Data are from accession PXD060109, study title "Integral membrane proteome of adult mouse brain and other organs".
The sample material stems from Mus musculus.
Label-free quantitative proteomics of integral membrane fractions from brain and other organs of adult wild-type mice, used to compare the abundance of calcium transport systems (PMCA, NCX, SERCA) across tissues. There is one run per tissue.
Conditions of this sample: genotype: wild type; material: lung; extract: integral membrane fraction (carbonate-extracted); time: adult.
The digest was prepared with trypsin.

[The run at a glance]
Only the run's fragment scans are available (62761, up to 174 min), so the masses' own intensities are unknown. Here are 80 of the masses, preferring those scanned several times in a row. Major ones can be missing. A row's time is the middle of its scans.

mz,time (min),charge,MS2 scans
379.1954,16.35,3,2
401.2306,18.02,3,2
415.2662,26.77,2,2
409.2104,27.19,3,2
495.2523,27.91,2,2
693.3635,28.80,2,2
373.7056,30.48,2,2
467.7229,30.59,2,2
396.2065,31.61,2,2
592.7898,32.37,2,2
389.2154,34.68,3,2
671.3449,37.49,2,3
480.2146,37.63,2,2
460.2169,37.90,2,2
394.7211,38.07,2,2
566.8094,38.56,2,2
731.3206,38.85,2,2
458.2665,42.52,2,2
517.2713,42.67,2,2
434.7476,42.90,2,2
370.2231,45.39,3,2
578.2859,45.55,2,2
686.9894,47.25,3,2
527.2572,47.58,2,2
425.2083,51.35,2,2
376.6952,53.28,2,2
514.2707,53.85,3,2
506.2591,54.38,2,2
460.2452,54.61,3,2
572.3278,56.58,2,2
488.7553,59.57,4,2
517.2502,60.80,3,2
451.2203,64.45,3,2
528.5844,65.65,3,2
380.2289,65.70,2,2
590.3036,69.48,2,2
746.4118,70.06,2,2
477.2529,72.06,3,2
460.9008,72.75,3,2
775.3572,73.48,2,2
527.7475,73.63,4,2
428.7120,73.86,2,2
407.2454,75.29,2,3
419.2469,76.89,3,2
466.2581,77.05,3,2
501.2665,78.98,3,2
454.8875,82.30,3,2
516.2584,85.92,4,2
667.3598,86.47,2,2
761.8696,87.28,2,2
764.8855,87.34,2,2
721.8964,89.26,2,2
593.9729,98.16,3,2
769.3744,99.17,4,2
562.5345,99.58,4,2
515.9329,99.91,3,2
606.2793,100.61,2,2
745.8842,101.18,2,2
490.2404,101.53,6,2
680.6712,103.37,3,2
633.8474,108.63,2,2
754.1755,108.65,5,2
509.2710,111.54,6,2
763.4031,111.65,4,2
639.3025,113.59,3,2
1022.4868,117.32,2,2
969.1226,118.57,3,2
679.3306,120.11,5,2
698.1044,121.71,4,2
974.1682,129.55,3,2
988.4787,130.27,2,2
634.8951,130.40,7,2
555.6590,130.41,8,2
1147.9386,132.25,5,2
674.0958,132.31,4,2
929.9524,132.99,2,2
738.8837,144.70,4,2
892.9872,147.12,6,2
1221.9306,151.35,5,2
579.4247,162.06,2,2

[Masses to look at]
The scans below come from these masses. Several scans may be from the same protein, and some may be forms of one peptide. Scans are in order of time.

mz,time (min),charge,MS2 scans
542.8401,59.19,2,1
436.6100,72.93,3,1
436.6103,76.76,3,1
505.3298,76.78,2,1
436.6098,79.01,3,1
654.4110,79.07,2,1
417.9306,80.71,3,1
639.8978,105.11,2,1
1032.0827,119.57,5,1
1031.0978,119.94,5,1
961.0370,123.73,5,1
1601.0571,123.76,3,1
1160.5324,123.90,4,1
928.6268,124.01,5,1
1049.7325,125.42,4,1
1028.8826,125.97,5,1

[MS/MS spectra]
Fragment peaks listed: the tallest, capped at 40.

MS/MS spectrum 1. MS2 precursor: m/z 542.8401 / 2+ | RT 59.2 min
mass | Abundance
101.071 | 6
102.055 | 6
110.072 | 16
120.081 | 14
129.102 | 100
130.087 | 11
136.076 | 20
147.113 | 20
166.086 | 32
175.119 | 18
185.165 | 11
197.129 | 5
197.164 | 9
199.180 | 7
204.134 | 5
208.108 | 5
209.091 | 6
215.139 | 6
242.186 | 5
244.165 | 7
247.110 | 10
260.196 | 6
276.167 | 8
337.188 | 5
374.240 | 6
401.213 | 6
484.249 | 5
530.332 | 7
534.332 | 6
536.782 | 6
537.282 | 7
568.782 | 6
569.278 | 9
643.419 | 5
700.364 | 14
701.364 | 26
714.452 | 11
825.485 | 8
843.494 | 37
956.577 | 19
Assignments: [(147.113, "y1+ +K"), (260.196, "y2+ +L"), (374.240, "y3+ +N"), (530.332, "y4+ +K(+27.99)"), (643.419, "y5+ +L"), (714.452, "y6+ +A"), (843.494, "y7+ +E"), (956.577, "y8+ +I"), (242.186, "b2+ +KI"), (825.485, "b7+"), (129.102, "y1-H2O+"), (130.087, "y1-NH3+"), (534.332, "precursor-NH3++"), (102.055, "imm(E)")]
Peptide call: KIEALK(+27.99)NLK (90%)
Protein: Platelet glycoprotein 4 (Cd36, Q08857)

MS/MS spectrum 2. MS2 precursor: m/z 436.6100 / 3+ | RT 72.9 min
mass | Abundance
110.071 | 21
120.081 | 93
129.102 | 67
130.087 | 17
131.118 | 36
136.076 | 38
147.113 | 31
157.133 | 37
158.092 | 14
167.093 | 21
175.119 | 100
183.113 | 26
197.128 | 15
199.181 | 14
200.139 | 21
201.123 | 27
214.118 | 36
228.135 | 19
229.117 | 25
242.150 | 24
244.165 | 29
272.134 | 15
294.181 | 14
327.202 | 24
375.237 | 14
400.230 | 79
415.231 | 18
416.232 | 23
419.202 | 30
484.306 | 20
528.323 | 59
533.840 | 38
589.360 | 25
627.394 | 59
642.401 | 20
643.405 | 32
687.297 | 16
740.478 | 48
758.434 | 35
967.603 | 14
Assignments: -
Peptide call: unknown

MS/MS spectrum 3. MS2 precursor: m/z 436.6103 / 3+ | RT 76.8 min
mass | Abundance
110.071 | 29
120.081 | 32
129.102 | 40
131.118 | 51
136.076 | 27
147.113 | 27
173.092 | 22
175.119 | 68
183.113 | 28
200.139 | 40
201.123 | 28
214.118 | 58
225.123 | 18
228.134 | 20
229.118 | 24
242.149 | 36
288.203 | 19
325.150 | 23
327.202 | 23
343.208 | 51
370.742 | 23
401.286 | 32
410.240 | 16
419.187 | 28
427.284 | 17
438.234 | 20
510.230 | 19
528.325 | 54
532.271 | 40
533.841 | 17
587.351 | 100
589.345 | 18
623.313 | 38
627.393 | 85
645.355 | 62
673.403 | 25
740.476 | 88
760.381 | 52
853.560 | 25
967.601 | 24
Assignments: [(175.119, "y1+ +R"), (343.208, "y3+ +PA"), (528.325, "y4+ +K(+57.02)"), (627.393, "y5+ +V"), (740.476, "y6+ +L"), (370.742, "y6++"), (853.560, "y7+ +I"), (427.284, "y7++"), (967.601, "y8+ +N"), (533.841, "y9++ +V"), (242.149, "b2+ +LQ"), (225.123, "b2-NH3+"), (438.234, "b4-NH3+"), (327.202, "internal VNI")]
Peptide call: LQVNILVK(+57.02)PAR (90%)
Protein: Platelet glycoprotein 4 (Cd36, Q08857)

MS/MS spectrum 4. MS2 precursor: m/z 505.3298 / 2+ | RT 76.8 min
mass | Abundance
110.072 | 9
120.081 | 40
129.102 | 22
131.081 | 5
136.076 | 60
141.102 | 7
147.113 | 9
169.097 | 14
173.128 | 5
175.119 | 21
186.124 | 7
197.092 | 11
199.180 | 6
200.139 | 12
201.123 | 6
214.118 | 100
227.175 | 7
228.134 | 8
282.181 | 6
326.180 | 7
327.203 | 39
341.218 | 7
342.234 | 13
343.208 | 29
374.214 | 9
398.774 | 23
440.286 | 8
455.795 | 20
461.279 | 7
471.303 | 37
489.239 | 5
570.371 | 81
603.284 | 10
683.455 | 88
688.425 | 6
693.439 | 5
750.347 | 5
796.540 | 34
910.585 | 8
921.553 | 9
Assignments: [(175.119, "y1+ +R"), (343.208, "y3+ +PA"), (471.303, "y4+ +K"), (570.371, "y5+ +V"), (683.455, "y6+ +L"), (342.234, "y6++"), (796.540, "y7+ +I"), (398.774, "y7++"), (910.585, "y8+ +N"), (455.795, "y8++"), (214.118, "b2+ +VN"), (327.203, "b3+ +I"), (440.286, "b4+ +L"), (326.180, "y3-NH3+"), (197.092, "b2-NH3+"), (186.124, "a2+"), (141.102, "internal PA-CO"), (169.097, "internal PA"), (199.180, "internal IL-CO"), (200.139, "internal NI-CO"), (227.175, "internal IL"), (228.134, "internal NI"), (341.218, "internal NIL")]
Peptide call: VNILVKPAR (99%)
Protein: Platelet glycoprotein 4 (Cd36, Q08857)

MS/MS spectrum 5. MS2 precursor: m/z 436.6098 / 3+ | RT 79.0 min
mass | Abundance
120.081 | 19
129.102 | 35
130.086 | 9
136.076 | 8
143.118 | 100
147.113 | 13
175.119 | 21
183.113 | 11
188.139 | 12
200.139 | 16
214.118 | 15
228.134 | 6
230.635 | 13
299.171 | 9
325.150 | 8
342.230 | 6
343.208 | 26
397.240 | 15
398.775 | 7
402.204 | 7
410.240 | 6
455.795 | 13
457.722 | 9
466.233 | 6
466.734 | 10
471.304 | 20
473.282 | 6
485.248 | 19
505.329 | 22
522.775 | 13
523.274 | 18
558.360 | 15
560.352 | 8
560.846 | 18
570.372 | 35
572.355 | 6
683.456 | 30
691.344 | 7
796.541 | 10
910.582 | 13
Compared with scan 4, the neutral mass is about 298.16 Da heavier. The peaks in common include scan 4's y4+, y5+, y6+, y6++, y7+, y7++, y8+ and y8++.
Assignments: [(175.119, "y1+ +R"), (343.208, "y3+ +PA"), (471.304, "y4+ +K"), (570.372, "y5+ +V"), (683.456, "y6+ +L"), (342.230, "y6++"), (796.541, "y7+ +I"), (398.775, "y7++"), (910.582, "y8+ +N"), (455.795, "y8++"), (505.329, "y9++ +V"), (299.171, "b2+ +(+57.02)-LQ"), (560.846, "y10-NH3++"), (143.118, "a1+"), (200.139, "internal QV-CO"), (214.118, "internal VN"), (228.134, "internal QV")]
Peptide call: (+57.02)-LQVNILVKPAR (70%)
Protein: Platelet glycoprotein 4 (Cd36, Q08857), if the peptide is right

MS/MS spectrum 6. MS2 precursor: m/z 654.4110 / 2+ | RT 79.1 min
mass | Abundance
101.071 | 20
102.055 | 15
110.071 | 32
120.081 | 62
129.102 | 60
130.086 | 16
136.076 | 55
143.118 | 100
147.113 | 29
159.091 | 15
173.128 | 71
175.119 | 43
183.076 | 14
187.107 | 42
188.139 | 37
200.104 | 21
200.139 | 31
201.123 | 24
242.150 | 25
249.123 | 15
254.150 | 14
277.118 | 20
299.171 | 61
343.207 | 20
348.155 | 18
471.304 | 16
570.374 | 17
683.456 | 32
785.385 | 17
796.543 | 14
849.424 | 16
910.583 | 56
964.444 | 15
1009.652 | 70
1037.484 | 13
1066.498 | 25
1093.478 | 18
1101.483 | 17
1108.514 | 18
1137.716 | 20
Against scan 4, this peptide measures about 298.16 Da heavier. Recurring here: scan 4's y1+, y3+, y4+, y5+, y6+, y7+ and y8+.
Assignments: [(175.119, "y1+ +R"), (343.207, "y3+ +PA"), (471.304, "y4+ +K"), (570.374, "y5+ +V"), (683.456, "y6+ +L"), (796.543, "y7+ +I"), (910.583, "y8+ +N"), (1009.652, "y9+ +V"), (1137.716, "y10+ +Q"), (299.171, "b2+ +(+57.02)-LQ"), (143.118, "a1+"), (101.071, "imm(Q)")]
Peptide call: (+57.02)-LQVNILVKPAR (85%)
Protein: Platelet glycoprotein 4 (Cd36, Q08857)

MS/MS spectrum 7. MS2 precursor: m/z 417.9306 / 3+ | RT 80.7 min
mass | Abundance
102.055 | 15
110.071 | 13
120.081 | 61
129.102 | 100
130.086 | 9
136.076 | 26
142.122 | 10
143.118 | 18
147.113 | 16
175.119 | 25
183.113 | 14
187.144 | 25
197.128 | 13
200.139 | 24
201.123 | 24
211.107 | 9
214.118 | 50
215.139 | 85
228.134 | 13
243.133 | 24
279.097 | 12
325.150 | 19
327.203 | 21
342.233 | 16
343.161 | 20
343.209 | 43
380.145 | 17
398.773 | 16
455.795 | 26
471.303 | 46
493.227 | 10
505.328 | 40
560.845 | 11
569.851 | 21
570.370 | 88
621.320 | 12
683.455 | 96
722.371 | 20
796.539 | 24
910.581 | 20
Against scan 6, this peptide measures about 56.04 Da lighter. Recurring here: that scan's y1+, y3+, y4+, y5+, y6+, y7+ and y8+. Moved by the same mass: scan 6's b2+ to 243.133.
Assignments: [(175.119, "y1+ +R"), (343.209, "y3+ +PA"), (471.303, "y4+ +K"), (570.370, "y5+ +V"), (683.455, "y6+ +L"), (342.233, "y6++"), (796.539, "y7+ +I"), (398.773, "y7++"), (910.581, "y8+ +N"), (455.795, "y8++"), (505.328, "y9++ +V"), (569.851, "y10++ +Q(+0.98)"), (243.133, "b2+ +LQ(+0.98)"), (215.139, "a2+"), (200.139, "internal NI-CO"), (214.118, "internal VN"), (228.134, "internal NI"), (327.203, "internal VNI"), (343.161, "internal Q(+0.98)VN")]
Peptide call: LQ(+0.98)VNILVKPAR (99%)
Protein: Platelet glycoprotein 4 (Cd36, Q08857)

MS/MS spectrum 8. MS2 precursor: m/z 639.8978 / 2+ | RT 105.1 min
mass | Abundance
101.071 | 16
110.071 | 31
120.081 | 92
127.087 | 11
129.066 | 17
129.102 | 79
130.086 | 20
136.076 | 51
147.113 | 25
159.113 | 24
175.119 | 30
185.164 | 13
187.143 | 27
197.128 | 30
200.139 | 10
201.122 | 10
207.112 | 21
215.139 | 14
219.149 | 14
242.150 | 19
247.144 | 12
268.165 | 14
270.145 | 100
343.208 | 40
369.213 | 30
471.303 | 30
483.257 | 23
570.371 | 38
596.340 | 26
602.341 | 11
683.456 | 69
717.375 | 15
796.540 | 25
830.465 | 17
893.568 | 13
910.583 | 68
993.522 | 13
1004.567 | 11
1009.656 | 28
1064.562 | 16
Relative to scan 6, the neutral mass is about 29.03 Da lighter. Recurring here: that scan's y1+, y3+, y4+, y5+, y6+, y7+, y8+ and y9+. Moved by the same mass: that scan's b2+ to 270.145.
Assignments: [(175.119, "y1+ +R"), (343.208, "y3+ +PA"), (471.303, "y4+ +K"), (570.371, "y5+ +V"), (683.456, "y6+ +L"), (796.540, "y7+ +I"), (910.583, "y8+ +N"), (1009.656, "y9+ +V"), (270.145, "b2+ +(+27.99)-LQ"), (369.213, "b3+ +V"), (483.257, "b4+ +N"), (596.340, "b5+ +I"), (242.150, "a2+"), (101.071, "imm(Q)")]
Peptide call: (+27.99)-LQVNILVKPAR (90%)
Protein: Platelet glycoprotein 4 (Cd36, Q08857)

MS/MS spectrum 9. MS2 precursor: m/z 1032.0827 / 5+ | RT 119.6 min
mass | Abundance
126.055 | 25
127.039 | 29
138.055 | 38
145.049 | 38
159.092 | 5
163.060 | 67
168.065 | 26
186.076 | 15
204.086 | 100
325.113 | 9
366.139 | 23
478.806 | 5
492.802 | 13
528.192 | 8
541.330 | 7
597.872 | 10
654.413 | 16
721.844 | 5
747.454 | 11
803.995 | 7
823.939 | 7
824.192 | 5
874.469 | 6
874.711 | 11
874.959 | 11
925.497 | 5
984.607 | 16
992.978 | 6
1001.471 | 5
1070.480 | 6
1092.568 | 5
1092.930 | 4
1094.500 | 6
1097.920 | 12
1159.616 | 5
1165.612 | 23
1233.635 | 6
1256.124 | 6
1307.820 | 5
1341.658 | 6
Assignments: [(1070.480, "y9+"), (721.844, "y13++"), (992.978, "y17++"), (984.607, "b8+"), (492.802, "b8++"), (541.330, "b9++ +P"), (597.872, "b10++ +I"), (1307.820, "b11+ +L"), (654.413, "b11++"), (747.454, "b12++ +W"), (803.995, "b13++ +L"), (138.055, "HexNAc fragment oxonium"), (168.065, "HexNAc-2H2O oxonium"), (186.076, "HexNAc-H2O oxonium"), (204.086, "HexNAc oxonium"), (366.139, "HexHexNAc oxonium"), (528.192, "Hex2HexNAc oxonium"), (874.469, "Y1++++"), (1097.920, "Y0+++"), (1165.612, "Y1+++"), (159.092, "imm(W)")]
Peptide call: NLKRPYIVPILWLN(+1864.63)ETGTIGDEKAEM(+15.99)FK (90%)
Protein: Platelet glycoprotein 4 (Cd36, Q08857)

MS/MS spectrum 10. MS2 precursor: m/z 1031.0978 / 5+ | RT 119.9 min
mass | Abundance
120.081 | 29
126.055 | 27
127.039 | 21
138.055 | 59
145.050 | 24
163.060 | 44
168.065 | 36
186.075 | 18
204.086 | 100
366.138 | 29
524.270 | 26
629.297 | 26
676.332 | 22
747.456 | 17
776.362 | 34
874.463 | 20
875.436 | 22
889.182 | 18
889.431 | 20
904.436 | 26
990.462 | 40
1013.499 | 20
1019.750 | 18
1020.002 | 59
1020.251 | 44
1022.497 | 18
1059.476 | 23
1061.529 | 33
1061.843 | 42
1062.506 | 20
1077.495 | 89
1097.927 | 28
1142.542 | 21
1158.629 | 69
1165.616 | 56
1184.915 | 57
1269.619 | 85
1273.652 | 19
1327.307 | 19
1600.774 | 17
Assignments: -
Peptide call: not identified

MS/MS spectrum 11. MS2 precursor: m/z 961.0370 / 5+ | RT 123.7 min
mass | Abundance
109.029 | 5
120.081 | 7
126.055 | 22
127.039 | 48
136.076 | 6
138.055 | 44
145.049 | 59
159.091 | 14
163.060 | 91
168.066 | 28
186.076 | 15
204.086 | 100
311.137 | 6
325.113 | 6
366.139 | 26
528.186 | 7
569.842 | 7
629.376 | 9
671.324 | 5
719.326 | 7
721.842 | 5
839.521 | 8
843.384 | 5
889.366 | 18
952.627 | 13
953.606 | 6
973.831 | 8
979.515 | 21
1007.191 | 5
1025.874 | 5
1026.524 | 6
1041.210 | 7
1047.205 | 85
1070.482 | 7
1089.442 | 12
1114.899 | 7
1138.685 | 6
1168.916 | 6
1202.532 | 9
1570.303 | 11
Assignments: [(1070.482, "y9+"), (671.324, "y12++ +GTI"), (721.842, "y13++ +T"), (843.384, "y15++ +NE"), (629.376, "b5+"), (839.521, "b7+ +PI"), (1138.685, "b9+ +LW"), (569.842, "b9++"), (138.055, "HexNAc fragment oxonium"), (168.066, "HexNAc-2H2O oxonium"), (186.076, "HexNAc-H2O oxonium"), (204.086, "HexNAc oxonium"), (366.139, "HexHexNAc oxonium"), (528.186, "Hex2HexNAc oxonium"), (979.515, "Y0+++"), (1047.205, "Y1+++"), (1114.899, "Y2+++"), (1168.916, "Y3+++"), (1570.303, "Y1++"), (120.081, "imm(F)"), (136.076, "imm(Y)"), (159.091, "imm(W)")]
Peptide call: RPYIVPILWLN(+1864.63)ETGTIGDEKAEM(+15.99)FK (90%)
Protein: Platelet glycoprotein 4 (Cd36, Q08857)

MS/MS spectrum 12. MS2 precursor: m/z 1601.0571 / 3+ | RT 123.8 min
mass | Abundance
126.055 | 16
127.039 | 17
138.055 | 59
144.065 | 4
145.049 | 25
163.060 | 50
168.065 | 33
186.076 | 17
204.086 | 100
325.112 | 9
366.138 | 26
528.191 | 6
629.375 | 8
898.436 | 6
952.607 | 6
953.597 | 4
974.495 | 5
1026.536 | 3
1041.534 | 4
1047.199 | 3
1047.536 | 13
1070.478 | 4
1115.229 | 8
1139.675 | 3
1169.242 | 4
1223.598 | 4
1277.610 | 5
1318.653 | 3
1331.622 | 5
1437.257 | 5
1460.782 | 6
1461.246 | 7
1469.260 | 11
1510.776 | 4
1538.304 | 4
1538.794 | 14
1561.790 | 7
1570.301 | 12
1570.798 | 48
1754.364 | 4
Assignments: -
Peptide call: no peptide assigned

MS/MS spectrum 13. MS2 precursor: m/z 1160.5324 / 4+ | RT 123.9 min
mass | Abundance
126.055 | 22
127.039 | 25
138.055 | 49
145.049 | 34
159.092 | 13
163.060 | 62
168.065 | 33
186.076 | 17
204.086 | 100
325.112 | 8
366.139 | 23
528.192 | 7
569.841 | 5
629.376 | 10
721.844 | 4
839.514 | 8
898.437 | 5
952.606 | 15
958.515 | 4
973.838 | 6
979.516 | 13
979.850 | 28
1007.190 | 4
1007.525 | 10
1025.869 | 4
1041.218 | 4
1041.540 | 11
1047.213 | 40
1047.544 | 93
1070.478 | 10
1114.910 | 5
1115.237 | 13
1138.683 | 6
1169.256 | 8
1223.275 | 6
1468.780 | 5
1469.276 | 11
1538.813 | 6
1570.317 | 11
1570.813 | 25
Assignments: [(898.437, "y7+"), (1070.478, "y9+ +GD"), (721.844, "y13++"), (629.376, "b5+"), (839.514, "b7+ +PI"), (952.606, "b8+ +L"), (1138.683, "b9+ +W"), (569.841, "b9++"), (138.055, "HexNAc fragment oxonium"), (168.065, "HexNAc-2H2O oxonium"), (186.076, "HexNAc-H2O oxonium"), (204.086, "HexNAc oxonium"), (366.139, "HexHexNAc oxonium"), (528.192, "Hex2HexNAc oxonium"), (979.516, "Y0+++"), (1047.213, "Y1+++"), (1114.910, "Y2+++"), (1468.780, "Y0++"), (1570.317, "Y1++"), (159.092, "imm(W)"), (979.850, "Y0+++ isotope"), (1047.544, "Y1+++ isotope"), (1115.237, "Y2+++ isotope"), (1469.276, "Y0++ isotope"), (1570.813, "Y1++ isotope")]
Peptide call: RPYIVPILWLN(+1702.58)ETGTIGDEKAEM(+15.99)FK (90%)
Protein: Platelet glycoprotein 4 (Cd36, Q08857)

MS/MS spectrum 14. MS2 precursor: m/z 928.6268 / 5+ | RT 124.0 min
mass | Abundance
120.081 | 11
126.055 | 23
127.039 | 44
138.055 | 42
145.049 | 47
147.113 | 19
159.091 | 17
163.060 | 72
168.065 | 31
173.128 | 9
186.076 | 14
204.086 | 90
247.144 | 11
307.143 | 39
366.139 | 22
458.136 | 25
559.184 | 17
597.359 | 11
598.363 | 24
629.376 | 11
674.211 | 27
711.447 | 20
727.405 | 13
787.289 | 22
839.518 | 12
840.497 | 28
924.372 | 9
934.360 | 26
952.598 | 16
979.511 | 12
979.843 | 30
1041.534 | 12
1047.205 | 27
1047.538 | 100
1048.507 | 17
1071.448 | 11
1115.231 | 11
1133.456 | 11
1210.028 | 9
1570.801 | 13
Assignments: -
Peptide call: unknown

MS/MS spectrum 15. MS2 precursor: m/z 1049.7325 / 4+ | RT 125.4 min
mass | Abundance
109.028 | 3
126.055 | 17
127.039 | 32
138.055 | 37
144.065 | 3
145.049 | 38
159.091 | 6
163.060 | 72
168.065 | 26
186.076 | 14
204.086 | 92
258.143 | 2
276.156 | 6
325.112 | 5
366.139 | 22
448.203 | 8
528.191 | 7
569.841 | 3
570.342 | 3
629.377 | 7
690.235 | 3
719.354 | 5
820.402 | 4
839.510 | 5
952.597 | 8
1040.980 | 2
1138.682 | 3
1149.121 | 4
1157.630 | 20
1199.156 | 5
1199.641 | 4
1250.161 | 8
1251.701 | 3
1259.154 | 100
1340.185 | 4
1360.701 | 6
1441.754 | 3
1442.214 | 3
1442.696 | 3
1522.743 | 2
Assignments: [(276.156, "y2+ +EK"), (448.203, "y4+ +GD"), (719.354, "y7+ +GTI"), (820.402, "y8+ +T"), (629.377, "b5+"), (839.510, "b7+ +PI"), (952.597, "b8+ +L"), (1138.682, "b9+ +W"), (569.841, "b9++"), (258.143, "y2-H2O+"), (138.055, "HexNAc fragment oxonium"), (144.065, "HexNAc fragment oxonium"), (168.065, "HexNAc-2H2O oxonium"), (186.076, "HexNAc-H2O oxonium"), (204.086, "HexNAc oxonium"), (366.139, "HexHexNAc oxonium"), (528.191, "Hex2HexNAc oxonium"), (1157.630, "Y0++"), (1259.154, "Y1++"), (1360.701, "Y2++"), (1522.743, "Y4++"), (159.091, "imm(W)"), (570.342, "b9++ isotope")]
Peptide call: RPYIVPILWLNETGTIGDEK plus an N-glycan near 1882 Da; its composition is open (90%)
Protein: Platelet glycoprotein 4 (Cd36, Q08857)

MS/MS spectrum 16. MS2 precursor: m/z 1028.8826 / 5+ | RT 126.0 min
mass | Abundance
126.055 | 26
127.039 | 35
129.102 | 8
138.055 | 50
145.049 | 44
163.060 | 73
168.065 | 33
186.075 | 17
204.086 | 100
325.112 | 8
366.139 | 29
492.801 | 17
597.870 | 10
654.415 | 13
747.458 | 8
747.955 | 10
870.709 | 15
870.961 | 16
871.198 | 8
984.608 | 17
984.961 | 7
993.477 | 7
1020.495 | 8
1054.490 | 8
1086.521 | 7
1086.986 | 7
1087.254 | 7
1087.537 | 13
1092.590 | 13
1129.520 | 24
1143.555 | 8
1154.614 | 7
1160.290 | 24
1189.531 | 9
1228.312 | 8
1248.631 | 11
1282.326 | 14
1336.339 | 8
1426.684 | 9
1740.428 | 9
Assignments: [(1054.490, "y9+"), (1426.684, "y13+"), (984.961, "y17++"), (984.608, "b8+"), (492.801, "b8++"), (597.870, "b10++ +PI"), (654.415, "b11++ +L"), (747.458, "b12++ +W"), (129.102, "y1-H2O+"), (138.055, "HexNAc fragment oxonium"), (168.065, "HexNAc-2H2O oxonium"), (186.075, "HexNAc-H2O oxonium"), (204.086, "HexNAc oxonium"), (366.139, "HexHexNAc oxonium"), (1092.590, "Y0+++"), (1160.290, "Y1+++"), (747.955, "b12++ isotope")]
Peptide call: NLKRPYIVPILWLN(+1864.63)ETGTIGDEKAEMFK (90%)
Protein: Platelet glycoprotein 4 (Cd36, Q08857)

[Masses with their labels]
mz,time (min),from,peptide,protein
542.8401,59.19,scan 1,KIEALK(+27.99)NLK,Cd36
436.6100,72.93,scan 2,unlabelled,-
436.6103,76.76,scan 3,LQVNILVK(+57.02)PAR,Cd36
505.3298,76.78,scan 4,VNILVKPAR,Cd36
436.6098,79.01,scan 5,(+57.02)-LQVNILVKPAR (uncertain),"Cd36, if the peptide is right"
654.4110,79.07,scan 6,(+57.02)-LQVNILVKPAR,Cd36
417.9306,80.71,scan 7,LQ(+0.98)VNILVKPAR,Cd36
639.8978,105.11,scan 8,(+27.99)-LQVNILVKPAR,Cd36
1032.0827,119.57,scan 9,NLKRPYIVPILWLN(+1864.63)ETGTIGDEKAEM(+15.99)FK,Cd36
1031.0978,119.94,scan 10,unlabelled,-
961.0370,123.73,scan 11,RPYIVPILWLN(+1864.63)ETGTIGDEKAEM(+15.99)FK,Cd36
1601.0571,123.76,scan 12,unlabelled,-
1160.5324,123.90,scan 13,RPYIVPILWLN(+1702.58)ETGTIGDEKAEM(+15.99)FK,Cd36
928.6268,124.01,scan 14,unlabelled,-
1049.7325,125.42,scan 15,RPYIVPILWLNETGTIGDEK plus an N-glycan near 1882 Da; its composition is open,Cd36
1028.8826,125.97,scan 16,NLKRPYIVPILWLN(+1864.63)ETGTIGDEKAEMFK,Cd36

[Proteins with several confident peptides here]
- Scans 1, 3, 4, 6, 7, 8, 9, 11, 13, 15 and 16: 6 peptides of Platelet glycoprotein 4 (Cd36, Q08857). These scans cover residues 387-431 of its 472 residues. Scan 5 may belong here too.